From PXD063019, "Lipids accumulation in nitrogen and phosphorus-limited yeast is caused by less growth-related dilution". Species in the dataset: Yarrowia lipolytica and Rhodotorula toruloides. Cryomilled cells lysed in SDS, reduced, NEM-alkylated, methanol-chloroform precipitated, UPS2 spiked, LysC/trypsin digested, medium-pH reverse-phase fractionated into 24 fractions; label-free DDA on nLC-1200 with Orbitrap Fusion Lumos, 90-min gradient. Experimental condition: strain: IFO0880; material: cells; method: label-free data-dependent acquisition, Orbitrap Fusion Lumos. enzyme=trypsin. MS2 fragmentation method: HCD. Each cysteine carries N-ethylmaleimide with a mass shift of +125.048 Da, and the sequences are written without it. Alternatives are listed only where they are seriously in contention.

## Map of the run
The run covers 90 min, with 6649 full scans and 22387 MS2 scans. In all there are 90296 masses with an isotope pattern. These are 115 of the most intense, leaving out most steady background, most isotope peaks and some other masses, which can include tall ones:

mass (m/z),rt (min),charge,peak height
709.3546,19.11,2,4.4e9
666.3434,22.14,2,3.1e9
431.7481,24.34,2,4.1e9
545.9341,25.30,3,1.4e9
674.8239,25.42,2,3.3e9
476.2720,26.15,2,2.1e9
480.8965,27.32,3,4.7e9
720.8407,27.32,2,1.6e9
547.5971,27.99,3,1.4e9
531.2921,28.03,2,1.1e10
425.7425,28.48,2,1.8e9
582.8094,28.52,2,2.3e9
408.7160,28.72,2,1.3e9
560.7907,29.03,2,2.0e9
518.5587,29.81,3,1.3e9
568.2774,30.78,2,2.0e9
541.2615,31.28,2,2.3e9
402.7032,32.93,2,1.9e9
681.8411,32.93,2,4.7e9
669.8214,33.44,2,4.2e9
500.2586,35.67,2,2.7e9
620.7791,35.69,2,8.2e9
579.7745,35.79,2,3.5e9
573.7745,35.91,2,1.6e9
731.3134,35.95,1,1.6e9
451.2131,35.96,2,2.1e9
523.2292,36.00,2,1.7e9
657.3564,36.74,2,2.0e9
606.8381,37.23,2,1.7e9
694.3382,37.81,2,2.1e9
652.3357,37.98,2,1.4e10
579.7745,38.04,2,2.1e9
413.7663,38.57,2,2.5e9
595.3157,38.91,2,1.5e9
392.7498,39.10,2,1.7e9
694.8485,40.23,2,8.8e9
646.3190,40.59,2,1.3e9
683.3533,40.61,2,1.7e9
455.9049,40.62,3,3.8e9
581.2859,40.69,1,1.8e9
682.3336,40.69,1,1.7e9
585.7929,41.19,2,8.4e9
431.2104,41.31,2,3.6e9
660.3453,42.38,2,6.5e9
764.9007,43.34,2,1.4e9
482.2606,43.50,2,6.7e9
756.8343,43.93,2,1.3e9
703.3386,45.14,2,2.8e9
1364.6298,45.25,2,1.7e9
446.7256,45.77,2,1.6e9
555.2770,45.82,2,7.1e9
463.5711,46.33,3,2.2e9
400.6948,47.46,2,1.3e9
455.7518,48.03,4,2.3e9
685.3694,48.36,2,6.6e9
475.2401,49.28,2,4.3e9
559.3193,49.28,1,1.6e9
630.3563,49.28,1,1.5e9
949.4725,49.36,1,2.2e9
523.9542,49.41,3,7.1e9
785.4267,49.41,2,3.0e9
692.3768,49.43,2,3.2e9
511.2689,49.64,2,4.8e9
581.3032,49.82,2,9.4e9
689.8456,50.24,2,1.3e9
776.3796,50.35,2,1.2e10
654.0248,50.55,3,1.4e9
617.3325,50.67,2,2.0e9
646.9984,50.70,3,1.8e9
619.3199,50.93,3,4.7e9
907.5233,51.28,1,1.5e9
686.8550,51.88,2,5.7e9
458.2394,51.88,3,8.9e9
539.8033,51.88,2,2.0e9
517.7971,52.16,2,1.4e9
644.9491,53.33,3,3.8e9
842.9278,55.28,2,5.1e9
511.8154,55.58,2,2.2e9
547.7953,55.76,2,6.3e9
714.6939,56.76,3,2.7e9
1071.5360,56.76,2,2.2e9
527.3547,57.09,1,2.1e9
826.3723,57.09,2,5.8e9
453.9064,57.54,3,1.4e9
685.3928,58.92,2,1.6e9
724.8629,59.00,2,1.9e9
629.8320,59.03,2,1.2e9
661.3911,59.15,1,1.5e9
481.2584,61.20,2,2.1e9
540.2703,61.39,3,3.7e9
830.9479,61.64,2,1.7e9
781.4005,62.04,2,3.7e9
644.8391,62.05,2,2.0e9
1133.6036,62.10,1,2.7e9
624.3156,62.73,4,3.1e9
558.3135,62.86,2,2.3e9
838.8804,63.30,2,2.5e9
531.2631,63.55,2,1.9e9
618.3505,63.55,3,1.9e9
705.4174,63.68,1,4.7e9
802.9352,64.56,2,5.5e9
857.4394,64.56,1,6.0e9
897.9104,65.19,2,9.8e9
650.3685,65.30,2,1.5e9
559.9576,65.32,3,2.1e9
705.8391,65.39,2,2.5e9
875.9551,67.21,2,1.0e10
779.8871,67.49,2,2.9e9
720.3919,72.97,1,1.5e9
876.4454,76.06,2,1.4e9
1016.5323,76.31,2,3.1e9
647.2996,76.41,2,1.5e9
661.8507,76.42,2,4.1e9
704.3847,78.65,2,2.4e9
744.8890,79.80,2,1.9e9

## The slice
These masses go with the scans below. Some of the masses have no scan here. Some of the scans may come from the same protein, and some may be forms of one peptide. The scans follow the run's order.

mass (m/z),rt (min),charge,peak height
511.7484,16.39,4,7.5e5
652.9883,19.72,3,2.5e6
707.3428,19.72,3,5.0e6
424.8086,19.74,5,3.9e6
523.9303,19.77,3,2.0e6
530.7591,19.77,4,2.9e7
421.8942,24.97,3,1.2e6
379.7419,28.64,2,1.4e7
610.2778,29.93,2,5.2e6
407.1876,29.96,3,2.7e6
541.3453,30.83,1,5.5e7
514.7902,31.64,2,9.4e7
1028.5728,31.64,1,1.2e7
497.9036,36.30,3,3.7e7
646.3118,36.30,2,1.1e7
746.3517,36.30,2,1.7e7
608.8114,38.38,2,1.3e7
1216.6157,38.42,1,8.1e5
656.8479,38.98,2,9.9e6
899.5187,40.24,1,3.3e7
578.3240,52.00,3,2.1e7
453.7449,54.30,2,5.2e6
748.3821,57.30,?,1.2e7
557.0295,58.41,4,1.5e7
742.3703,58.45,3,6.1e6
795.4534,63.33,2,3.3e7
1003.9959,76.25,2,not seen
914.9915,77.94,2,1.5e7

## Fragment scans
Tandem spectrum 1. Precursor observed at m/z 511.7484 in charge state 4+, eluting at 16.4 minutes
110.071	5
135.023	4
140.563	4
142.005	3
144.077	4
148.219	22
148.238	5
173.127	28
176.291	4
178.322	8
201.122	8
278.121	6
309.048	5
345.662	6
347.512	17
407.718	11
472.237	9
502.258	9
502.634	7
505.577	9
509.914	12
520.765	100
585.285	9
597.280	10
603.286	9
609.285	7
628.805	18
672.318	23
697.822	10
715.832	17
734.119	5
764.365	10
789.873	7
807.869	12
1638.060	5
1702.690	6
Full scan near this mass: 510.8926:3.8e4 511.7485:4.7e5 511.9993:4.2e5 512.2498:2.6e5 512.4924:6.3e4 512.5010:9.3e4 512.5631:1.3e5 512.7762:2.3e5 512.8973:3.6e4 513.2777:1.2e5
Ranked matches: {"SIQTSPSSSEPESSTAHRR": "secure, 99%"}
Protein: Cyclin-dependent protein kinase inhibitor (FGENESH: predicted gene_7.247, A0A0K3CLC3)
Explained peaks: immonium H = 110.071, a2 = 173.127, b2 = 201.122, y9+++ = 347.512, y7++ = 407.718, y8++ = 472.237, y14+++ = 509.914, y9++ = 520.765, y10++ = 585.285, b6-NH3 = 597.280, y11++ = 628.805, y12++ = 672.318, y13++ = 715.832, y14++ = 764.365, y15++ = 807.869

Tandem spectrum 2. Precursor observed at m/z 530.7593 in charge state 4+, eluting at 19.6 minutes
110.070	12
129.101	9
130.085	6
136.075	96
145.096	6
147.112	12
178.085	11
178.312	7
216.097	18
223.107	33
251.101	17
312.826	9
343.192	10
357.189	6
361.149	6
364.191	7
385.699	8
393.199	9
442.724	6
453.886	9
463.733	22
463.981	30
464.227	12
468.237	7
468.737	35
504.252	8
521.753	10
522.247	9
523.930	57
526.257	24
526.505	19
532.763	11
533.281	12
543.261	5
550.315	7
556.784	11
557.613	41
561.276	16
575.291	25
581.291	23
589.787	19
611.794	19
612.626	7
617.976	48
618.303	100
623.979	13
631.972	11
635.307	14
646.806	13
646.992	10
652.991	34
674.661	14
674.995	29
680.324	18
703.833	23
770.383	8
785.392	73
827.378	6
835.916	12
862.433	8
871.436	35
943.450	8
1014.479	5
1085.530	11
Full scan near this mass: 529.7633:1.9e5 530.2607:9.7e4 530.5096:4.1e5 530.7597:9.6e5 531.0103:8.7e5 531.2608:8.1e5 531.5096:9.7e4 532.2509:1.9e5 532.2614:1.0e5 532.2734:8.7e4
Ranked matches: {"YSQATPLHHAASEGHAESVK": "secure, 99%"}
Protein: Cyclin-dependent protein kinase inhibitor (FGENESH: predicted gene_7.247, A0A0K3CLC3)
Explained peaks: immonium H = 110.070, y1-H2O = 129.101, y1-NH3 = 130.085, immonium Y = 136.075, y1 = 147.112, SQ internal = 216.097, a2 = 223.107, b2 = 251.101, b3-H2O = 361.149, y7++ = 364.191, b11+++ = 393.199, y13+++ = 453.886, y18++++ = 468.237, y15+++ = 523.930, prec-H2O++++ = 526.257, prec-NH3++++ = 526.505, y11++ = 543.261, y16+++ = 557.613, y17+++ = 581.291, y12++ = 611.794, y18+++ = 623.979, y19+++ = 652.991, y13++ = 680.324, y15++ = 785.392, y16++ = 835.916, y17-H2O++ = 862.433, y17++ = 871.436, y9 = 943.450, y10 = 1014.479, y11 = 1085.530

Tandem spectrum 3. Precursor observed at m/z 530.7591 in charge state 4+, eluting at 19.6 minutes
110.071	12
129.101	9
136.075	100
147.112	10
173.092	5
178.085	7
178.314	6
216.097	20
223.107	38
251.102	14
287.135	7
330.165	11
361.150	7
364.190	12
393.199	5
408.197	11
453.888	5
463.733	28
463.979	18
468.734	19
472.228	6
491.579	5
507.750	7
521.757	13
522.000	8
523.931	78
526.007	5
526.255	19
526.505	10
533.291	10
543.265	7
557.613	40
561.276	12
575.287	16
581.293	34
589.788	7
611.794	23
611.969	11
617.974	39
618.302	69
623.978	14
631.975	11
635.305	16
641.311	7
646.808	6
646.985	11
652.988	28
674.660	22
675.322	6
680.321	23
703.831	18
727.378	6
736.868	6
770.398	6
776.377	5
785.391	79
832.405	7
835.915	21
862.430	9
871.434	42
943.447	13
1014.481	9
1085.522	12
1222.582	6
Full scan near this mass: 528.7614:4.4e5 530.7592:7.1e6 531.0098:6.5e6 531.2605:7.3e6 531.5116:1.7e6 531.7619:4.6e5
Same precursor as scan 2 and at about the same time. The peaks in common include that scan's y15++, y15+++, y16++, y16+++, y17++, y17+++, y18+++ and y19+++.
Ranked matches: {"YSQATPLHHAASEGHAESVK": "secure, 99%"}
Protein: Cyclin-dependent protein kinase inhibitor (FGENESH: predicted gene_7.247, A0A0K3CLC3)
Explained peaks: immonium H = 110.071, y1-H2O = 129.101, immonium Y = 136.075, y1 = 147.112, AT internal = 173.092, SQ internal = 216.097, a2 = 223.107, b2 = 251.102, SQA internal = 287.135, b3-H2O = 361.150, y7++ = 364.190, b11+++ = 393.199, y12+++ = 408.197, y13+++ = 453.888, y9++ = 472.228, y14+++ = 491.579, y10++ = 507.750, y15+++ = 523.931, prec-H2O++++ = 526.255, prec-NH3++++ = 526.505, y5 = 533.291, y11++ = 543.265, y16+++ = 557.613, y17+++ = 581.293, y12++ = 611.794, y18+++ = 623.978, y19+++ = 652.988, y13++ = 680.321, y7 = 727.378, y14++ = 736.868, y15++ = 785.391, y16++ = 835.915, y17-H2O++ = 862.430, y17++ = 871.434, y9 = 943.447, y10 = 1014.481, y11 = 1085.522, y12 = 1222.582

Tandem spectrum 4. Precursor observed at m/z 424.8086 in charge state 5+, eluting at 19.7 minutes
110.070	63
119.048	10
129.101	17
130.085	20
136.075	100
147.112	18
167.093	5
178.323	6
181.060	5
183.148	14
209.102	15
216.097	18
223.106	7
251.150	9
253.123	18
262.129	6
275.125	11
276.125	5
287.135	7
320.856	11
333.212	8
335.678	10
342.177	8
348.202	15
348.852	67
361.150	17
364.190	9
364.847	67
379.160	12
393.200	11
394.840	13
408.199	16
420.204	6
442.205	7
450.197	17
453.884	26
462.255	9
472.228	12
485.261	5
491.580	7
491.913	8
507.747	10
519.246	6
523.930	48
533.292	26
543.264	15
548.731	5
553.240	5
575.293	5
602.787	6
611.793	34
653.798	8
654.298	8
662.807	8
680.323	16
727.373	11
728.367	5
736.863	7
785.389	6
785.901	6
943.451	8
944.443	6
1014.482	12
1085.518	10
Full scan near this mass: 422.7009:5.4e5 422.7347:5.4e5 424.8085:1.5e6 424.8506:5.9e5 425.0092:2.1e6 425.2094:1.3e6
Same neutral mass as scan 3, at another charge and at about the same time. The peaks in common include scan 3's y12++, y12+++, y13++, y13+++, y14++, y14+++, y15++ and y15+++.
Ranked matches: {"YSQATPLHHAASEGHAESVK": "secure, 99%"}
Protein: Cyclin-dependent protein kinase inhibitor (FGENESH: predicted gene_7.247, A0A0K3CLC3)
Explained peaks: immonium H = 110.070, y1-H2O = 129.101, y1-NH3 = 130.085, immonium Y = 136.075, y1 = 147.112, HA internal = 209.102, SQ internal = 216.097, a2 = 223.106, LH internal = 251.150, HH internal = 275.125, SQA internal = 287.135, y3 = 333.212, y6++ = 335.678, PLH internal = 348.202, b3-H2O = 361.150, y7++ = 364.190, b3 = 379.160, b11+++ = 393.200, y12+++ = 408.199, b4 = 450.197, y13+++ = 453.884, y4 = 462.255, y9++ = 472.228, PLHH internal = 485.261, y14+++ = 491.580, y14+++ isotope = 491.913, y10++ = 507.747, y15+++ = 523.930, y5 = 533.292, y11++ = 543.264, y12-H2O++ = 602.787, y12++ = 611.793, y13++ = 680.323, y7 = 727.373, y14++ = 736.863, y15++ = 785.389, y9 = 943.451, y10 = 1014.482, y11 = 1085.518

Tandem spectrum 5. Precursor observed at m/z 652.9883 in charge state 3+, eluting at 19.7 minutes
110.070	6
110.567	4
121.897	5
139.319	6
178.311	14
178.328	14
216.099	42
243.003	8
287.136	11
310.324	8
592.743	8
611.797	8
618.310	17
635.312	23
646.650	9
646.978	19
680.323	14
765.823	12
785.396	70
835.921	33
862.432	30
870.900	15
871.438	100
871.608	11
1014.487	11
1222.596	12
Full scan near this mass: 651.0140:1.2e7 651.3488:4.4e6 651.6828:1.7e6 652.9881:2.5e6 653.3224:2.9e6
Relative to scan 4, the neutral mass is about 163.06 Da lighter. The two peak together, so the shorter may have broken off the longer in the ion source. Shared peaks include that scan's y10, y12++, y13++ and y15++. Shifted by that mass: scan 4's b3 to 216.099 (b2 here), b4 to 287.136 (b3 here).
Ranked matches: {"SQATPLHHAASEGHAESVK": "probable, 90%"}
Protein: Cyclin-dependent protein kinase inhibitor (FGENESH: predicted gene_7.247, A0A0K3CLC3)
Explained peaks: immonium H = 110.070, b2 = 216.099, b3 = 287.136, y12++ = 611.797, y13++ = 680.323, y15++ = 785.396, y16++ = 835.921, y17-H2O++ = 862.432, y17++ = 871.438, y10 = 1014.487, y12 = 1222.596

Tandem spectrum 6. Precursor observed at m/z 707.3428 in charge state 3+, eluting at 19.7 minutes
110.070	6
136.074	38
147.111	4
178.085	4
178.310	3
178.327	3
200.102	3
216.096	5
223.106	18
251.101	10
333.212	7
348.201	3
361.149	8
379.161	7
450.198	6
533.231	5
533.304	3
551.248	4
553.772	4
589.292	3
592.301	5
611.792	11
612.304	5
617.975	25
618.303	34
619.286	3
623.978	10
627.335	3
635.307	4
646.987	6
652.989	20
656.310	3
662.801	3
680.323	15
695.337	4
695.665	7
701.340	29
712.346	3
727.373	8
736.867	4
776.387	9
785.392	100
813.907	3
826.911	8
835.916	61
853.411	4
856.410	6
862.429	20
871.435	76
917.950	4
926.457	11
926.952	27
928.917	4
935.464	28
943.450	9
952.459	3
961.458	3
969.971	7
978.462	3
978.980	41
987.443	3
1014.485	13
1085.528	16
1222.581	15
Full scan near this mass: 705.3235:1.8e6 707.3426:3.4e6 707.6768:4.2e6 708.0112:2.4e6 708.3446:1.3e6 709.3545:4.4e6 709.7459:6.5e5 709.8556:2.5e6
Same neutral mass as scan 4, in a different charge state and at about the same time. The peaks in common include that scan's y7, y9, y10, y11, y12++, y13++, y14++ and y15++.
Ranked matches: {"YSQATPLHHAASEGHAESVK": "secure, 99%"}
Protein: Cyclin-dependent protein kinase inhibitor (FGENESH: predicted gene_7.247, A0A0K3CLC3)
Explained peaks: immonium H = 110.070, immonium Y = 136.074, y1 = 147.111, QA internal = 200.102, SQ internal = 216.096, a2 = 223.106, b2 = 251.101, y3 = 333.212, PLH internal = 348.201, b3-H2O = 361.149, b3 = 379.161, b4 = 450.198, b5-H2O = 533.231, b5 = 551.248, b10++ = 553.772, b11++ = 589.292, y12++ = 611.792, y18+++ = 623.978, PLHHAA internal = 627.335, y19+++ = 652.989, y13++ = 680.323, prec-H2O+++ = 701.340, y7 = 727.373, y14++ = 736.867, y15-H2O++ = 776.387, y15++ = 785.392, y16-H2O++ = 826.911, y16++ = 835.916, y8 = 856.410, y17-H2O++ = 862.429, y17++ = 871.435, y18-H2O++ = 926.457, y18-NH3++ = 926.952, b18-H2O++ = 928.917, y18++ = 935.464, y9 = 943.450, y19-H2O++ = 969.971, b19-H2O++ = 978.462, y19++ = 978.980, y10 = 1014.485, y11 = 1085.528, y12 = 1222.581

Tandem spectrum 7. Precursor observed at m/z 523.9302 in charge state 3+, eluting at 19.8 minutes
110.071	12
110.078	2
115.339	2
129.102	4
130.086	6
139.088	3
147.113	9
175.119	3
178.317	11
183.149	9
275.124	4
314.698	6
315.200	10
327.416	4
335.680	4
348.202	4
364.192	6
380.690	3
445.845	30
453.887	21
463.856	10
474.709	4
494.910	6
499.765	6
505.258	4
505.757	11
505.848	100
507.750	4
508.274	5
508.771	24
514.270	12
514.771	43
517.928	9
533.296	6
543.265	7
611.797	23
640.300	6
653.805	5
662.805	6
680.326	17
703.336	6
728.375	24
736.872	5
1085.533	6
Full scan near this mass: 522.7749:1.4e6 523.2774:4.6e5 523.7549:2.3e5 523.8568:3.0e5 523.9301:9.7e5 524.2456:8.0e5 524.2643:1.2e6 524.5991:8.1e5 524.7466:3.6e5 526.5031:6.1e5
Against scan 6, the neutral mass is about 550.24 Da lighter. Recurring here: that scan's y1, y11, y12++, y13++ and y14++.
Ranked matches: {"PLHHAASEGHAESVK": "secure, 99%"}
Protein: Cyclin-dependent protein kinase inhibitor (FGENESH: predicted gene_7.247, A0A0K3CLC3)
Explained peaks: immonium H = 110.071, y1-H2O = 129.102, y1-NH3 = 130.086, y1 = 147.113, a2 = 183.149, y3-H2O = 315.200, y6++ = 335.680, b3 = 348.202, y7++ = 364.192, y13+++ = 453.887, y10++ = 507.750, prec-H2O+++ = 517.928, y5 = 533.296, y11++ = 543.265, y12++ = 611.797, b13-H2O++ = 653.805, b13++ = 662.805, y13++ = 680.326, b14-H2O++ = 703.336, y14++ = 736.872, y11 = 1085.533

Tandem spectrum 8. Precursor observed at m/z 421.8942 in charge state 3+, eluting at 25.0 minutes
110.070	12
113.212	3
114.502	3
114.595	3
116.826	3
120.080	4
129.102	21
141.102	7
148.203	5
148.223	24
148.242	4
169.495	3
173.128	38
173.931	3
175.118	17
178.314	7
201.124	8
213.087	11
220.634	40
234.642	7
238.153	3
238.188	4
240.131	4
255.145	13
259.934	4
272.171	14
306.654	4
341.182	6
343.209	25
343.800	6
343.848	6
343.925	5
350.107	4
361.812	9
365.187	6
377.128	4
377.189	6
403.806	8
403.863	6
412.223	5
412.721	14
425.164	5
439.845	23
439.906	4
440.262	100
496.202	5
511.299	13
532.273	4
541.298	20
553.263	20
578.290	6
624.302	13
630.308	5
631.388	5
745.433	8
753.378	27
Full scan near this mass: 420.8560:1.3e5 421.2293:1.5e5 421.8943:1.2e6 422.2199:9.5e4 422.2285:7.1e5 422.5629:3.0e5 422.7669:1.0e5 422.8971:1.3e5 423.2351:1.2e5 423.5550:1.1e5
Ranked matches: {"SIKPDPDAPAPR": "secure, 99%"}
Protein: BY PROTMAP: gi|472583503|gb|EMS21136.1| protein of RNA polymerase III Rpc4 family [Rhodosporidium toruloides NP11] gi|647396866|emb|CDR39503.1| RHTO0S04e05820g1_1 [Rhodosporidium toruloides] (FGENESH: predicted gene_1.243, A0A0K3C6W0)
Explained peaks: a2 = 173.128, y1 = 175.118, b2 = 201.124, PD internal = 213.087, y4++ = 220.634, y2-NH3 = 255.145, y2 = 272.171, KPD internal = 341.182, y3 = 343.209, b7++ = 377.189, PDPD internal = 425.164, y4 = 440.262, PDPDA internal = 496.202, y5 = 511.299, b5 = 541.298, b7 = 753.378

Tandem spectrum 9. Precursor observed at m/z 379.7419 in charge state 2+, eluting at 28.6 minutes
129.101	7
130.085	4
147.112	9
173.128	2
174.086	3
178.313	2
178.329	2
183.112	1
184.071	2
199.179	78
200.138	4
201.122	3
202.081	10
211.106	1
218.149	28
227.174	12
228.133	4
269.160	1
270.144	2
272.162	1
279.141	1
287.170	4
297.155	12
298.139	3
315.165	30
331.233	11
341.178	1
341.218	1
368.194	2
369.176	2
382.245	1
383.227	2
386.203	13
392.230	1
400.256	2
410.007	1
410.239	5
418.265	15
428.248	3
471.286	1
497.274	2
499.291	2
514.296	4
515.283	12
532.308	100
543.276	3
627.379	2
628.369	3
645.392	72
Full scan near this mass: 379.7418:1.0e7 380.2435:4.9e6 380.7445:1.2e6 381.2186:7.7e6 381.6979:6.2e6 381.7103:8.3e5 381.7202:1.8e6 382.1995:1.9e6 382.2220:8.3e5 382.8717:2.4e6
Ranked matches: {"IINSLAK": "secure, 99%"}
Protein: Cyclin-dependent protein kinase inhibitor (FGENESH: predicted gene_7.247, A0A0K3CLC3)
Explained peaks: y1-H2O = 129.101, y1-NH3 = 130.085, y1 = 147.112, NS-CO internal = 174.086, NS-H2O internal = 184.071, a2 = 199.179, y2-H2O = 200.138, y2-NH3 = 201.122, NS internal = 202.081, y2 = 218.149, b2 = 227.174, IN internal = 228.133, SLA internal = 272.162, INS-H2O internal = 297.155, INS internal = 315.165, y3 = 331.233, b3 = 341.218, NSLA internal = 386.203, y4-H2O = 400.256, b4-H2O = 410.239, y4 = 418.265, b4 = 428.248, y5-H2O = 514.296, y5-NH3 = 515.283, y5 = 532.308, y6-H2O = 627.379, y6-NH3 = 628.369, y6 = 645.392

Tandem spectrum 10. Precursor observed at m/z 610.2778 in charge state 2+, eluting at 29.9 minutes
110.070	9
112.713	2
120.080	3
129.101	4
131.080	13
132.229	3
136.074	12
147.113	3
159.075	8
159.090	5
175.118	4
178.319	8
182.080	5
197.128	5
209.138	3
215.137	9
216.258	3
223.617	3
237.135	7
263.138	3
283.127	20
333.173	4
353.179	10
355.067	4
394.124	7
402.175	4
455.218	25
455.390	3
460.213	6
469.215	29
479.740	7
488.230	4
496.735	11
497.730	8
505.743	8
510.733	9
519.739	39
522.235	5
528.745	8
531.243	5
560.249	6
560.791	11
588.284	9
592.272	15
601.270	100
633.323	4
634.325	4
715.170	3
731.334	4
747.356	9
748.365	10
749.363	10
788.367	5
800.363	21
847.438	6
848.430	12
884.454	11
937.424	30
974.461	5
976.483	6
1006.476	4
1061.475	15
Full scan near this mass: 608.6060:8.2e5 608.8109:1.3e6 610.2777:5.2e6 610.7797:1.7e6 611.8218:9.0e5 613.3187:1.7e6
Ranked matches: {"SASWRPDHTY": "secure, 99%"}
Protein: BY PROTMAP: gi|749841510|gb|KIJ16536.1| L-arabinose isomerase [Paxillus involutus ATCC 200175] (FGENESH: predicted gene_2.76, A0A0K3CCZ6)
Explained peaks: immonium H = 110.070, a2 = 131.080, immonium Y = 136.074, b2 = 159.075, immonium W = 159.090, y1 = 182.080, y2 = 283.127, y3-H2O = 402.175, b8-H2O++ = 460.213, b8++ = 469.215, b9-H2O++ = 510.733, b9++ = 519.739, y8-H2O++ = 522.235, y8++ = 531.243, b5 = 588.284, prec-H2O++ = 601.270, y6 = 788.367, b7 = 800.363, b8 = 937.424, y8 = 1061.475

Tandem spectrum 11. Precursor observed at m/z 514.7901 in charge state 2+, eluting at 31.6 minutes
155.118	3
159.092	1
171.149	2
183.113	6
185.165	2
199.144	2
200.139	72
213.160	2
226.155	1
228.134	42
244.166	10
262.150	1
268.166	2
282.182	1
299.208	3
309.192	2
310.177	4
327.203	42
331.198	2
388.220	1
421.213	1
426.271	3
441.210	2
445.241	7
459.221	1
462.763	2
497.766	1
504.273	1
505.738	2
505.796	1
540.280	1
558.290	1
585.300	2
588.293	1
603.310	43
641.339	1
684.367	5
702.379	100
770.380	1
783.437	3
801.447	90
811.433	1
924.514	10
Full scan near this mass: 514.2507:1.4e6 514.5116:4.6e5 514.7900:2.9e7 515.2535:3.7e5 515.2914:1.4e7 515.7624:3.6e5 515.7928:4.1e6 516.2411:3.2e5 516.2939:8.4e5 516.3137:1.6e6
Ranked matches: {"NLVVSAGGSPK": "secure, 99%"}
Protein: L-ornithine N(5)-monooxygenase [NAD(P)H] (FGENESH: predicted gene_15.170, A0A0K3CPW6)
Explained peaks: VV-CO internal = 171.149, LV-CO internal = 185.165, VV internal = 199.144, a2 = 200.139, LV internal = 213.160, y2-H2O = 226.155, b2 = 228.134, y2 = 244.166, a3 = 299.208, b3-H2O = 309.192, b3-NH3 = 310.177, b3 = 327.203, y3 = 331.198, y4 = 388.220, b4 = 426.271, y5 = 445.241, y7-H2O = 585.300, y7 = 603.310, y8-H2O = 684.367, y8 = 702.379, y9-H2O = 783.437, y9 = 801.447

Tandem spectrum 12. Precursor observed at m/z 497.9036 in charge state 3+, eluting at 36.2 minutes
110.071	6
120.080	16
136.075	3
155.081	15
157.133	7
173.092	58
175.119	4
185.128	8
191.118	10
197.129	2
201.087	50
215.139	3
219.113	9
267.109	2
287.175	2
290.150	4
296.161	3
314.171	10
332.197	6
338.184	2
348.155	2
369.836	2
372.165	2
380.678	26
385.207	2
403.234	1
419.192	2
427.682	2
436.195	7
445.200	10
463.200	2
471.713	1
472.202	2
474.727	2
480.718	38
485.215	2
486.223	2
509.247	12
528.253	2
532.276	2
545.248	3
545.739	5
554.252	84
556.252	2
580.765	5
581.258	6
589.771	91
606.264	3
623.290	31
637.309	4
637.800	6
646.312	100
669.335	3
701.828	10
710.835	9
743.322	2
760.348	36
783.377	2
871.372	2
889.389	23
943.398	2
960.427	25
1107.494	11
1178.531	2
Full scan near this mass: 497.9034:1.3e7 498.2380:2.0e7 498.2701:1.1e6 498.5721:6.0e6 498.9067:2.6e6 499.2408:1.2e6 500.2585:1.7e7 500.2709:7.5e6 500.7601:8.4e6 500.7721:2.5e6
Ranked matches: {"AELAFAEHNGNYR": "secure, 99%"}
Protein: BY PROTMAP: gi|472588406|gb|EMS25878.1| cell wall integrity signaling protein [Rhodosporidium toruloides NP11] gi|647396197|emb|CDR38221.1| RHTO0S03e06150g1_1 [Rhodosporidium toruloides] (FGENESH: predicted gene_1.615, A0A0K3C523)
Explained peaks: immonium H = 110.071, immonium F = 120.080, immonium Y = 136.075, LA-CO internal = 157.133, a2 = 173.092, y1 = 175.119, LA internal = 185.128, AF-CO internal = 191.118, b2 = 201.087, AF internal = 219.113, EH internal = 267.109, AFA internal = 290.150, b3-H2O = 296.161, b3 = 314.171, LAF internal = 332.197, y2 = 338.184, FAE internal = 348.155, y6-NH3++ = 372.165, y6++ = 380.678, b4 = 385.207, LAFA internal = 403.234, AFAE internal = 419.192, y7-H2O++ = 436.195, y7++ = 445.200, y8-H2O++ = 471.713, y8-NH3++ = 472.202, y8++ = 480.718, FAEH internal = 485.215, y4 = 509.247, b5 = 532.276, y9-H2O++ = 545.248, y9-NH3++ = 545.739, y9++ = 554.252, y10-H2O++ = 580.765, y10-NH3++ = 581.258, y10++ = 589.771, y5-NH3 = 606.264, y5 = 623.290, y11-H2O++ = 637.309, y11-NH3++ = 637.800, y11++ = 646.312, y12-H2O++ = 701.828, y12++ = 710.835, y6-NH3 = 743.322, y6 = 760.348, y7-H2O = 871.372, y7 = 889.389, y8-NH3 = 943.398, y8 = 960.427, y9 = 1107.494, y10 = 1178.531

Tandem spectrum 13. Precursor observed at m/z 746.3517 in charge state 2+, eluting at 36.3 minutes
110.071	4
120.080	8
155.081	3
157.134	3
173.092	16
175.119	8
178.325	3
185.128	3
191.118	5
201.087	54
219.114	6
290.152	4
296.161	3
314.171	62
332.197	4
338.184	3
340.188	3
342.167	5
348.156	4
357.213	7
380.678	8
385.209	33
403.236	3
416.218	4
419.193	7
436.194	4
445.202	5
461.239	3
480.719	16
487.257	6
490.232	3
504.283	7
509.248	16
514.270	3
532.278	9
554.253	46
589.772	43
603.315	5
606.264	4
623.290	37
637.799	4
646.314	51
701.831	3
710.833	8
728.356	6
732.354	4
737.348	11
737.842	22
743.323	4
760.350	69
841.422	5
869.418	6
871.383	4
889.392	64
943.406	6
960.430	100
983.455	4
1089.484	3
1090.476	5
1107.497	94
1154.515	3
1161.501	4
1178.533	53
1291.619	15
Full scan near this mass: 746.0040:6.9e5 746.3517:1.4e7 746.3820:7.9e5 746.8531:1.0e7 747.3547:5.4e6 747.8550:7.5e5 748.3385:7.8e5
The same neutral mass as scan 12, at another charge and at about the same time. Shared peaks include scan 12's y8, y8++, y9, y9++, y10, y10++, y11++ and y12++.
Ranked matches: {"AELAFAEHNGNYR": "secure, 99%"}
Protein: BY PROTMAP: gi|472588406|gb|EMS25878.1| cell wall integrity signaling protein [Rhodosporidium toruloides NP11] gi|647396197|emb|CDR38221.1| RHTO0S03e06150g1_1 [Rhodosporidium toruloides] (FGENESH: predicted gene_1.615, A0A0K3C523)
Explained peaks: immonium H = 110.071, immonium F = 120.080, LA-CO internal = 157.134, a2 = 173.092, y1 = 175.119, LA internal = 185.128, AF-CO internal = 191.118, b2 = 201.087, AF internal = 219.114, AFA internal = 290.152, b3-H2O = 296.161, b3 = 314.171, LAF internal = 332.197, y2 = 338.184, FAE internal = 348.156, a4 = 357.213, y6++ = 380.678, b4 = 385.209, LAFA internal = 403.236, AFAE internal = 419.193, y7-H2O++ = 436.194, y7++ = 445.202, ELAF internal = 461.239, y8++ = 480.719, a5 = 504.283, y4 = 509.248, b5-H2O = 514.270, b5 = 532.278, y9++ = 554.253, y10++ = 589.772, b6 = 603.315, y5-NH3 = 606.264, y5 = 623.290, y11-NH3++ = 637.799, y11++ = 646.314, y12-H2O++ = 701.831, y12++ = 710.833, b7 = 732.354, prec-H2O++ = 737.348, prec-NH3++ = 737.842, y6-NH3 = 743.323, y6 = 760.350, a8 = 841.422, b8 = 869.418, y7-H2O = 871.383, y7 = 889.392, y8-NH3 = 943.406, y8 = 960.430, b9 = 983.455, y9-H2O = 1089.484, y9-NH3 = 1090.476, y9 = 1107.497, b11 = 1154.515, y10-NH3 = 1161.501, y10 = 1178.533, y11 = 1291.619

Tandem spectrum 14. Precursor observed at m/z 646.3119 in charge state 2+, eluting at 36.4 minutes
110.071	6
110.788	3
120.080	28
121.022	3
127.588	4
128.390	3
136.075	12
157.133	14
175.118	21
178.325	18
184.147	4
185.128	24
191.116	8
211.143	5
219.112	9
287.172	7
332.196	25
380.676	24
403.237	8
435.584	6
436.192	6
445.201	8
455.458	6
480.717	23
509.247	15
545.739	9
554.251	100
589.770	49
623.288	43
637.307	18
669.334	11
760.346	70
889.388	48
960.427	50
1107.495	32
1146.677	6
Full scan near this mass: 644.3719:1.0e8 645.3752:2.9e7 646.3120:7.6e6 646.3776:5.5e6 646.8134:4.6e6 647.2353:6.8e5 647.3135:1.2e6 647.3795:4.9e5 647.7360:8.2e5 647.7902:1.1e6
Compared with scan 13, the neutral mass is about 200.08 Da lighter. The two peak together, so the shorter may have broken off the longer in the ion source. The peaks in common include scan 13's y6++, y7, y7++, y8, y8++, y9, y9++ and y10++. Shifted by that mass: that scan's b4 to 185.128 (b2 here), b5 to 332.196 (b3 here), b6 to 403.237 (b4 here), b8 to 669.334 (b6 here).
Ranked matches: {"LAFAEHNGNYR": "secure, 99%"}
Protein: BY PROTMAP: gi|472588406|gb|EMS25878.1| cell wall integrity signaling protein [Rhodosporidium toruloides NP11] gi|647396197|emb|CDR38221.1| RHTO0S03e06150g1_1 [Rhodosporidium toruloides] (FGENESH: predicted gene_1.615, A0A0K3C523)
Explained peaks: immonium H = 110.071, immonium F = 120.080, immonium Y = 136.075, a2 = 157.133, y1 = 175.118, b2 = 185.128, AF-CO internal = 191.116, AF internal = 219.112, b3 = 332.196, y6++ = 380.676, b4 = 403.237, y7-H2O++ = 436.192, y7++ = 445.201, y8++ = 480.717, y4 = 509.247, y9-NH3++ = 545.739, y9++ = 554.251, y10++ = 589.770, y5 = 623.288, prec-H2O++ = 637.307, b6 = 669.334, y6 = 760.346, y7 = 889.388, y8 = 960.427, y9 = 1107.495

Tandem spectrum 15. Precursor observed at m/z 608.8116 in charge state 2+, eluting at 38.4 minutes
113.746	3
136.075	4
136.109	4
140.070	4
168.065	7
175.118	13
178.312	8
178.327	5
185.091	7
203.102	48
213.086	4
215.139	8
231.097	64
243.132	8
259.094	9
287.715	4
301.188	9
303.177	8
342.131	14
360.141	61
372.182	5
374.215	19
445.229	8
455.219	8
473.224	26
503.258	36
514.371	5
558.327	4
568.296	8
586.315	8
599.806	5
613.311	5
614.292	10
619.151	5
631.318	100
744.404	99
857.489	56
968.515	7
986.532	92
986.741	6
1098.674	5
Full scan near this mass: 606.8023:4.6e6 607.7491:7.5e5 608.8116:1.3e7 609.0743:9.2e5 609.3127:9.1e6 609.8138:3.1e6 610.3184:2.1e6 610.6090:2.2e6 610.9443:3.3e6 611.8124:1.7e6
Ranked matches: {"TEELLQEAQR": "secure, 99%"}
Protein: BY PROTMAP: gi|472588406|gb|EMS25878.1| cell wall integrity signaling protein [Rhodosporidium toruloides NP11] gi|647396197|emb|CDR38221.1| RHTO0S03e06150g1_1 [Rhodosporidium toruloides] (FGENESH: predicted gene_1.615, A0A0K3C523)
Explained peaks: y1 = 175.118, a2 = 203.102, b2-H2O = 213.086, EL-CO internal = 215.139, b2 = 231.097, EL internal = 243.132, EE internal = 259.094, y2 = 303.177, b3-H2O = 342.131, b3 = 360.141, y3 = 374.215, a4 = 445.229, b4-H2O = 455.219, b4 = 473.224, y4 = 503.258, b5-H2O = 568.296, b5 = 586.315, prec-H2O++ = 599.806, y5-H2O = 613.311, y5-NH3 = 614.292, y5 = 631.318, y6 = 744.404, y7 = 857.489, y8-H2O = 968.515, y8 = 986.532

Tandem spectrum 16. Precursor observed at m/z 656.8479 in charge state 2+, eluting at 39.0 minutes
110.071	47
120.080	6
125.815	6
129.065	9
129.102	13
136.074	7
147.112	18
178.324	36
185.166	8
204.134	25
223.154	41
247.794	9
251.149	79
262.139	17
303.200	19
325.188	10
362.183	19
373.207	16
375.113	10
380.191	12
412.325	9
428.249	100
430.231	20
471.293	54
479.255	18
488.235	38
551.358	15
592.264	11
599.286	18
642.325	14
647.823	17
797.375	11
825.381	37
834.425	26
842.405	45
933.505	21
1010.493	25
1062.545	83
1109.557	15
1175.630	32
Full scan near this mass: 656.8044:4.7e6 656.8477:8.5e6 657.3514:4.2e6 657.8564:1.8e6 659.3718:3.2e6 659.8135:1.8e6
Ranked matches: {"HLEVYAEPAVGK": "secure, 99%"}
Protein: BY PROTMAP: gi|647403113|emb|CDR49271.1| RHTO0S25e00144g1_1 [Rhodosporidium toruloides] (FGENESH: predicted gene_9.427, A0A0K3CL89)
Explained peaks: immonium H = 110.071, y1-H2O = 129.102, immonium Y = 136.074, y1 = 147.112, y2 = 204.134, a2 = 223.154, b2 = 251.149, y3 = 303.200, PAVG internal = 325.188, b3-H2O = 362.183, b3 = 380.191, y5 = 471.293, b4 = 479.255, b5 = 642.325, y8 = 834.425, b7 = 842.405, y9 = 933.505, b9 = 1010.493, y10 = 1062.545, b10 = 1109.557, y11 = 1175.630

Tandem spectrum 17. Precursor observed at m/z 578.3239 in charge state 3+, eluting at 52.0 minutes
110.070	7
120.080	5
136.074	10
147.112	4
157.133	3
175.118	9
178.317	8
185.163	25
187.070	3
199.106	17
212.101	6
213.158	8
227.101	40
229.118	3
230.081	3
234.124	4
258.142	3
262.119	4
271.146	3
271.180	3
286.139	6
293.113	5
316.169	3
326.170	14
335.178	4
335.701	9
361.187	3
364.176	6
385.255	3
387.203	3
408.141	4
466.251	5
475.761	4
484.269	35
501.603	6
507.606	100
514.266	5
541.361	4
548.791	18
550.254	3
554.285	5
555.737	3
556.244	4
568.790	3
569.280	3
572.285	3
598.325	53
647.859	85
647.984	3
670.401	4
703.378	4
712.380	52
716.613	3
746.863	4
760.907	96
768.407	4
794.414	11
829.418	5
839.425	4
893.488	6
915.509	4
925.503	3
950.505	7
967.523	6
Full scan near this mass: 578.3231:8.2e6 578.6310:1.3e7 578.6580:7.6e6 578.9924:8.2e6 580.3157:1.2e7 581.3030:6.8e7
Ranked matches: {"VLPEVVEPAEERPIR": "secure, 99%"}
Protein: L-ornithine N(5)-monooxygenase [NAD(P)H] (FGENESH: predicted gene_15.170, A0A0K3CPW6)
Explained peaks: y1 = 175.118, a2 = 185.163, PE-CO internal = 199.106, b2 = 213.158, PE internal = 227.101, EV internal = 229.118, y4++ = 271.180, PEV internal = 326.170, y5++ = 335.701, y3 = 385.255, y8-NH3++ = 475.761, y8++ = 484.269, y13+++ = 507.606, y4 = 541.361, y9++ = 548.791, PEVVE internal = 554.285, y10++ = 598.325, y11++ = 647.859, y5 = 670.401, y12-H2O++ = 703.378, y12++ = 712.380, y13++ = 760.907, y8-NH3 = 950.505, y8 = 967.523

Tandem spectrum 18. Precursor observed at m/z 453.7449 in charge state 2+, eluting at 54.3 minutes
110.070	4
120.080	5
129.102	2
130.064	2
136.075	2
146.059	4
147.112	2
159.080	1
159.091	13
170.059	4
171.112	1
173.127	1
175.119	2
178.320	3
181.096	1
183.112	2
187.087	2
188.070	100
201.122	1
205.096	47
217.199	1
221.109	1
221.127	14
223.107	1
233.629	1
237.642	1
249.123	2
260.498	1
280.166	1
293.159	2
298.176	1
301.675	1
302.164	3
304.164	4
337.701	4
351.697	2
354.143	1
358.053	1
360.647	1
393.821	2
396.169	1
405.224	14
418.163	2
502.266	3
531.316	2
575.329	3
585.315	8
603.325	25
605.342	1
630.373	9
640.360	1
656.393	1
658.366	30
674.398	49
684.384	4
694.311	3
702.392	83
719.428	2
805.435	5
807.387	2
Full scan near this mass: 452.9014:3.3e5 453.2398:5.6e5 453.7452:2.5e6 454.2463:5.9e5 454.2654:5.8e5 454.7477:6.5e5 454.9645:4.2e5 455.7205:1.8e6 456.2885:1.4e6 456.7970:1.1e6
Ranked matches: {"TFRPTVW": "probable, 95%"}
Protein: L-ornithine N(5)-monooxygenase [NAD(P)H] (FGENESH: predicted gene_15.170, A0A0K3CPW6)
Explained peaks: immonium F = 120.080, immonium W = 159.091, TV-CO internal = 173.127, TV-H2O internal = 183.112, y1-H2O = 187.087, TV internal = 201.122, y1 = 205.096, a2 = 221.127, b2 = 249.123, PTV-H2O internal = 280.166, b5-H2O++ = 293.159, PTV internal = 298.176, b5++ = 302.164, y2 = 304.164, b6++ = 351.697, b3 = 405.224, y4 = 502.266, a5 = 575.329, b5-H2O = 585.315, b5 = 603.325, y5-H2O = 640.360, y5 = 658.366, a6 = 674.398, b6-H2O = 684.384, b6 = 702.392, y6 = 805.435

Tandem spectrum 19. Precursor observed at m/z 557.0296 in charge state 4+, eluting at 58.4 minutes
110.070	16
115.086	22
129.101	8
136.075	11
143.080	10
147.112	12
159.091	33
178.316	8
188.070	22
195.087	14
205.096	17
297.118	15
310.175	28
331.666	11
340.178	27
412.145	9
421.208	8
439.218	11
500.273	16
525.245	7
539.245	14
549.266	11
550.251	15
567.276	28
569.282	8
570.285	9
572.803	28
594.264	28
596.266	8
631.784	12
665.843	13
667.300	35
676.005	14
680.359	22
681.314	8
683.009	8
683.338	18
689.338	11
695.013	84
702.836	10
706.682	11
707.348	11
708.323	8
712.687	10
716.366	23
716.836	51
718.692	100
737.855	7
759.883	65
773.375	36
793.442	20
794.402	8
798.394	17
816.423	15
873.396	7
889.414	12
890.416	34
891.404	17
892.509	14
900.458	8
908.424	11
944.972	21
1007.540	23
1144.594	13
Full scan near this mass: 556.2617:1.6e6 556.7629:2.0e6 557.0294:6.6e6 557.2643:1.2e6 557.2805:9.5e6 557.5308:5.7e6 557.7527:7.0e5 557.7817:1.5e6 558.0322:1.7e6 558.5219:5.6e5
Ranked matches: {"AAGHEQLSTWHDVLIQEYK": "secure, 99%"}
Protein: Structural maintenance of chromosomes protein 5 (FGENESH: predicted gene_5.146, A0A0K3CDW1)
Explained peaks: immonium H = 110.070, a2 = 115.086, y1-H2O = 129.101, immonium Y = 136.075, b2 = 143.080, y1 = 147.112, immonium W = 159.091, GH internal = 195.087, y2 = 310.175, y3-H2O = 421.208, y3 = 439.218, y4-H2O = 549.266, y4-NH3 = 550.251, y4 = 567.276, y9++ = 572.803, b6 = 594.264, y10++ = 665.843, b12++ = 667.300, y16+++ = 676.005, y5 = 680.359, b7-H2O = 689.338, y17+++ = 695.013, b7 = 707.348, b13-NH3++ = 708.323, y11++ = 716.366, b13++ = 716.836, y18+++ = 718.692, y12++ = 759.883, b14++ = 773.375, y6 = 793.442, y13++ = 816.423, y7 = 892.509, y15++ = 944.972, y8 = 1007.540, y9 = 1144.594

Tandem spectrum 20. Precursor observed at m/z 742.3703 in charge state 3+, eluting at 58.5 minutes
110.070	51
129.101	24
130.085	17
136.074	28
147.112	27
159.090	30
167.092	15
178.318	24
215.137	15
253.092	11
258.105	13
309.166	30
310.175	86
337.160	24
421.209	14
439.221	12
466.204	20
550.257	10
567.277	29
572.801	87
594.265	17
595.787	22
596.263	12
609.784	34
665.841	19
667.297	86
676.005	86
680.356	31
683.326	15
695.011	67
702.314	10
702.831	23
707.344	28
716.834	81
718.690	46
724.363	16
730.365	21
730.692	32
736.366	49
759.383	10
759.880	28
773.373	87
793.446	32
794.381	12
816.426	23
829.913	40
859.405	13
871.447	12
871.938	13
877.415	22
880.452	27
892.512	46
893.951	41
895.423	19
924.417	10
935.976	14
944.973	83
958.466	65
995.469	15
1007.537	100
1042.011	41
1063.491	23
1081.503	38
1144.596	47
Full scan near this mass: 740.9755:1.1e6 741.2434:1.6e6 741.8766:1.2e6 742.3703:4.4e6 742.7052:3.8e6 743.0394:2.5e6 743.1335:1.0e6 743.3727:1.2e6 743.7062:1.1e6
The same neutral mass as scan 19, in a different charge state and at about the same time. Recurring here: scan 19's y9++, y10++, y12++, y13++, y15++, y16+++, y17+++ and y18+++.
Ranked matches: {"AAGHEQLSTWHDVLIQEYK": "secure, 99%"}
Protein: Structural maintenance of chromosomes protein 5 (FGENESH: predicted gene_5.146, A0A0K3CDW1)
Explained peaks: immonium H = 110.070, y1-H2O = 129.101, y1-NH3 = 130.085, immonium Y = 136.074, y1 = 147.112, immonium W = 159.090, HD internal = 253.092, a4 = 309.166, y2 = 310.175, b4 = 337.160, y3-H2O = 421.209, y3 = 439.221, b5 = 466.204, y4 = 567.277, y9++ = 572.801, b6 = 594.265, b11++ = 609.784, y10++ = 665.841, b12++ = 667.297, y16+++ = 676.005, y5 = 680.356, y17+++ = 695.011, b7 = 707.344, b13++ = 716.834, y18+++ = 718.690, prec-H2O+++ = 736.366, y12++ = 759.880, b14++ = 773.373, y6 = 793.446, b8 = 794.381, y13++ = 816.426, b15++ = 829.913, y14-H2O++ = 871.447, y14-NH3++ = 871.938, b9-H2O = 877.415, y14++ = 880.452, y7 = 892.512, b16++ = 893.951, b9 = 895.423, y15-H2O++ = 935.976, y15++ = 944.973, b17++ = 958.466, y8 = 1007.537, y17++ = 1042.011, b10-H2O = 1063.491, b10 = 1081.503, y9 = 1144.596

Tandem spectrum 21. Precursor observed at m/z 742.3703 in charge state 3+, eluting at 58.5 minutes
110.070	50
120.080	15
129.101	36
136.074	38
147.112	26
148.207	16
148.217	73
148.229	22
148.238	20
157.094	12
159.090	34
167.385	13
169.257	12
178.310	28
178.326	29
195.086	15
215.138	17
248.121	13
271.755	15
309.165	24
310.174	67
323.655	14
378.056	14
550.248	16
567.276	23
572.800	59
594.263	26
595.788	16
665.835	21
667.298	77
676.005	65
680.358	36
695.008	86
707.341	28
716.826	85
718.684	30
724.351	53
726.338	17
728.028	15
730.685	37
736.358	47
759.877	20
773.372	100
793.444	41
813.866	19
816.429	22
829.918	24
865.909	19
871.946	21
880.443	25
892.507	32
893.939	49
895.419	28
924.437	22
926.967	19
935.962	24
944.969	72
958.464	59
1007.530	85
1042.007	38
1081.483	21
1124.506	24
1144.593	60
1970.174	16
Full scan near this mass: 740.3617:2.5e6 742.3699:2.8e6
Same precursor as scan 20 and at about the same time. The peaks in common include that scan's y12++, y13++, y14++, y15++, y16+++, y17++, y17+++ and y18+++.
Ranked matches: {"AAGHEQLSTWHDVLIQEYK": "secure, 99%"}
Protein: Structural maintenance of chromosomes protein 5 (FGENESH: predicted gene_5.146, A0A0K3CDW1)
Explained peaks: immonium H = 110.070, y1-H2O = 129.101, immonium Y = 136.074, y1 = 147.112, immonium W = 159.090, GH internal = 195.086, y2 = 310.174, y4-NH3 = 550.248, y4 = 567.276, y9++ = 572.800, b6 = 594.263, y10++ = 665.835, b12++ = 667.298, y16+++ = 676.005, y5 = 680.358, y17+++ = 695.008, b7 = 707.341, b13++ = 716.826, y18+++ = 718.684, prec-H2O+++ = 736.358, y12++ = 759.877, b14++ = 773.372, y6 = 793.444, y13++ = 816.429, b15++ = 829.918, y14-NH3++ = 871.946, y14++ = 880.443, y7 = 892.507, b16++ = 893.939, b9 = 895.419, y15-H2O++ = 935.962, y15++ = 944.969, b17++ = 958.464, y8 = 1007.530, y17++ = 1042.007, b10 = 1081.483, y9 = 1144.593

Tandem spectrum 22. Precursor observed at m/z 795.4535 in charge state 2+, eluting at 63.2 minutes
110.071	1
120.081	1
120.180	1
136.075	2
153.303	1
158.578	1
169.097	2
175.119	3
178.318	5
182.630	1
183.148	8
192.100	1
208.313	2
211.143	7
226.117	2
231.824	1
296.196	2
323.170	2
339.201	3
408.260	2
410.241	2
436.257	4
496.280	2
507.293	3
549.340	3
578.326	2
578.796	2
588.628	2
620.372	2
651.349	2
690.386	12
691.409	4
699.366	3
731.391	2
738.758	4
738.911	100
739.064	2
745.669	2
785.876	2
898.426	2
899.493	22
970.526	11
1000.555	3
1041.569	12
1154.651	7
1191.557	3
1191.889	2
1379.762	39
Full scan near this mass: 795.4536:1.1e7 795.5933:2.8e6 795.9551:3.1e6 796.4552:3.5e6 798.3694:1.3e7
Ranked matches: {"IPPQLAAPELVQTGR": "secure, 99%"}
Protein: L-ornithine N(5)-monooxygenase [NAD(P)H] (FGENESH: predicted gene_15.170, A0A0K3CPW6)
Explained peaks: AP internal = 169.097, y1 = 175.119, a2 = 183.148, b2 = 211.143, PQ internal = 226.117, PPQ internal = 323.170, PQL internal = 339.201, a4 = 408.260, PQLA internal = 410.241, b4 = 436.257, PPQLA internal = 507.293, b5 = 549.340, PPQLAA internal = 578.326, b6 = 620.372, y13++ = 690.386, b7 = 691.409, y14++ = 738.911, y8 = 899.493, y9 = 970.526, y10 = 1041.569, y11 = 1154.651, y13 = 1379.762

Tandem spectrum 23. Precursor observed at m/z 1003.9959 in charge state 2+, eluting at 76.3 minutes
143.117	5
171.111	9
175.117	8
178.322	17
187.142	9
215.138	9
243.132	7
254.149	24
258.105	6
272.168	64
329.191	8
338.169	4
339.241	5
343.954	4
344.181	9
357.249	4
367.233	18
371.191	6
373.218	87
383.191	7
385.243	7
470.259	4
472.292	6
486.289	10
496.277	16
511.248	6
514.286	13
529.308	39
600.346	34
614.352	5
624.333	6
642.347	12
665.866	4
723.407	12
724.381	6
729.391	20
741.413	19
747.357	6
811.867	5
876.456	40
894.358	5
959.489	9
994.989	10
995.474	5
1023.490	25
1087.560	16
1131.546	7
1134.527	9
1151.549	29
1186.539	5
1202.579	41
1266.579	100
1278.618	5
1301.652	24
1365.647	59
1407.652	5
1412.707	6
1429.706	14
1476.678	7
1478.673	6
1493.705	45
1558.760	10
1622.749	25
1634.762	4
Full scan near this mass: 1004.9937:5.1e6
Ranked matches: {"GLTLEQVDQM(ox)FEAGVTPR": "secure, 99%"}
Protein: BY PROTMAP: gi|749841510|gb|KIJ16536.1| L-arabinose isomerase [Paxillus involutus ATCC 200175] (FGENESH: predicted gene_2.76, A0A0K3CCZ6)
Explained peaks: a2 = 143.117, b2 = 171.111, y1 = 175.117, LT-CO internal = 187.142, LT internal = 215.138, LE internal = 243.132, b3-H2O = 254.149, y2 = 272.168, TLE internal = 344.181, a4 = 357.249, b4-H2O = 367.233, LEQ internal = 371.191, y3 = 373.218, b4 = 385.243, LEQV internal = 470.259, y4 = 472.292, a5 = 486.289, b5-H2O = 496.277, b5 = 514.286, y5 = 529.308, y6 = 600.346, a6 = 614.352, b6-H2O = 624.333, b6 = 642.347, b7-H2O = 723.407, b7-NH3 = 724.381, y7 = 729.391, b7 = 741.413, y13++ = 747.357, y14++ = 811.867, y8 = 876.456, y9-CH4SO = 959.489, prec-H2O++ = 994.989, prec-NH3++ = 995.474, y9 = 1023.490, b10 = 1131.546, y10-NH3 = 1134.527, y10 = 1151.549, y11-CH4SO = 1202.579, y11 = 1266.579, b11 = 1278.618, y12-CH4SO = 1301.652, y12 = 1365.647, b12 = 1407.652, y13-CH4SO = 1429.706, y13-NH3 = 1476.678, b13 = 1478.673, y13 = 1493.705, y14 = 1622.749, b15 = 1634.762

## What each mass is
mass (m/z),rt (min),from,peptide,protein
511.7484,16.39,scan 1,SIQTSPSSSEPESSTAHRR,Cyclin-dependent protein kinase inhibitor (A0A0K3CLC3)
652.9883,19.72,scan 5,SQATPLHHAASEGHAESVK,Cyclin-dependent protein kinase inhibitor (A0A0K3CLC3)
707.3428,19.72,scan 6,YSQATPLHHAASEGHAESVK,Cyclin-dependent protein kinase inhibitor (A0A0K3CLC3)
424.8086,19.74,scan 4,YSQATPLHHAASEGHAESVK,Cyclin-dependent protein kinase inhibitor (A0A0K3CLC3)
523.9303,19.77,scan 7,PLHHAASEGHAESVK,Cyclin-dependent protein kinase inhibitor (A0A0K3CLC3)
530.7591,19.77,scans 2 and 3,YSQATPLHHAASEGHAESVK,Cyclin-dependent protein kinase inhibitor (A0A0K3CLC3)
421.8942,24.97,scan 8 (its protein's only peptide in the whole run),SIKPDPDAPAPR,BY PROTMAP: gi|472583503|gb|EMS21136.1| protein of RNA polymerase III Rpc4 family [Rhodosporidium toruloides NP11] gi|647396866|emb|CDR39503.1| RHTO0S04e05820g1_1 [Rhodosporidium toruloides] (A0A0K3C6W0) (rests on one peptide)
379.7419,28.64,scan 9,IINSLAK,Cyclin-dependent protein kinase inhibitor (A0A0K3CLC3)
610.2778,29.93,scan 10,SASWRPDHTY,BY PROTMAP: gi|749841510|gb|KIJ16536.1| L-arabinose isomerase [Paxillus involutus ATCC 200175] (A0A0K3CCZ6)
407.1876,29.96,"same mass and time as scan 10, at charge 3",SASWRPDHTY,BY PROTMAP: gi|749841510|gb|KIJ16536.1| L-arabinose isomerase [Paxillus involutus ATCC 200175] (A0A0K3CCZ6)
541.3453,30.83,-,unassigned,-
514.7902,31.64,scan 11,NLVVSAGGSPK,L-ornithine N(5)-monooxygenase [NAD(P)H] (A0A0K3CPW6)
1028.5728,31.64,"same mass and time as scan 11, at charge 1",NLVVSAGGSPK,L-ornithine N(5)-monooxygenase [NAD(P)H] (A0A0K3CPW6)
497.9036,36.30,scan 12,AELAFAEHNGNYR,BY PROTMAP: gi|472588406|gb|EMS25878.1| cell wall integrity signaling protein [Rhodosporidium toruloides NP11] gi|647396197|emb|CDR38221.1| RHTO0S03e06150g1_1 [Rhodosporidium toruloides] (A0A0K3C523)
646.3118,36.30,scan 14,LAFAEHNGNYR,BY PROTMAP: gi|472588406|gb|EMS25878.1| cell wall integrity signaling protein [Rhodosporidium toruloides NP11] gi|647396197|emb|CDR38221.1| RHTO0S03e06150g1_1 [Rhodosporidium toruloides] (A0A0K3C523)
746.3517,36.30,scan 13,AELAFAEHNGNYR,BY PROTMAP: gi|472588406|gb|EMS25878.1| cell wall integrity signaling protein [Rhodosporidium toruloides NP11] gi|647396197|emb|CDR38221.1| RHTO0S03e06150g1_1 [Rhodosporidium toruloides] (A0A0K3C523)
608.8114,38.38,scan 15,TEELLQEAQR,BY PROTMAP: gi|472588406|gb|EMS25878.1| cell wall integrity signaling protein [Rhodosporidium toruloides NP11] gi|647396197|emb|CDR38221.1| RHTO0S03e06150g1_1 [Rhodosporidium toruloides] (A0A0K3C523)
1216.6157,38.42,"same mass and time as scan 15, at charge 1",TEELLQEAQR,BY PROTMAP: gi|472588406|gb|EMS25878.1| cell wall integrity signaling protein [Rhodosporidium toruloides NP11] gi|647396197|emb|CDR38221.1| RHTO0S03e06150g1_1 [Rhodosporidium toruloides] (A0A0K3C523)
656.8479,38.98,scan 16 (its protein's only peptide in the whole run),HLEVYAEPAVGK,BY PROTMAP: gi|647403113|emb|CDR49271.1| RHTO0S25e00144g1_1 [Rhodosporidium toruloides] (A0A0K3CL89) (rests on one peptide)
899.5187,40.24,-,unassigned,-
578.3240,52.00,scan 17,VLPEVVEPAEERPIR,L-ornithine N(5)-monooxygenase [NAD(P)H] (A0A0K3CPW6)
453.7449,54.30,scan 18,TFRPTVW,L-ornithine N(5)-monooxygenase [NAD(P)H] (A0A0K3CPW6)
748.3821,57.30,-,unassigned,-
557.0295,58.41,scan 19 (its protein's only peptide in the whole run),AAGHEQLSTWHDVLIQEYK,Structural maintenance of chromosomes protein 5 (A0A0K3CDW1) (rests on one peptide)
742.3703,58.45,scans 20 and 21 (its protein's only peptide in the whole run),AAGHEQLSTWHDVLIQEYK,Structural maintenance of chromosomes protein 5 (A0A0K3CDW1) (rests on one peptide)
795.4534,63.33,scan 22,IPPQLAAPELVQTGR,L-ornithine N(5)-monooxygenase [NAD(P)H] (A0A0K3CPW6)
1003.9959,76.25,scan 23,GLTLEQVDQM(ox)FEAGVTPR,BY PROTMAP: gi|749841510|gb|KIJ16536.1| L-arabinose isomerase [Paxillus involutus ATCC 200175] (A0A0K3CCZ6)
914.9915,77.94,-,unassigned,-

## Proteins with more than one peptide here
- Scans 1, 2, 3, 4, 5, 6, 7 and 9: 5 peptides of Cyclin-dependent protein kinase inhibitor (FGENESH: predicted gene_7.247, A0A0K3CLC3). These scans cover residues 33-39, 551-570 and 979-997 of its 1137 residues.
- Scans 10 and 23: 2 peptides of BY PROTMAP: gi|749841510|gb|KIJ16536.1| L-arabinose isomerase [Paxillus involutus ATCC 200175] (FGENESH: predicted gene_2.76, A0A0K3CCZ6). These scans cover residues 493-510 and 512-521 of its 548 residues.
- Scans 11, 17, 18 and 22: 4 peptides of L-ornithine N(5)-monooxygenase [NAD(P)H] (FGENESH: predicted gene_15.170, A0A0K3CPW6). These scans cover residues 216-241, 255-269 and 589-595 of its 635 residues.
- Scans 12, 13, 14 and 15: 3 peptides of BY PROTMAP: gi|472588406|gb|EMS25878.1| cell wall integrity signaling protein [Rhodosporidium toruloides NP11] gi|647396197|emb|CDR38221.1| RHTO0S03e06150g1_1 [Rhodosporidium toruloides] (FGENESH: predicted gene_1.615, A0A0K3C523). These scans cover residues 79-91 and 223-232 of its 852 residues.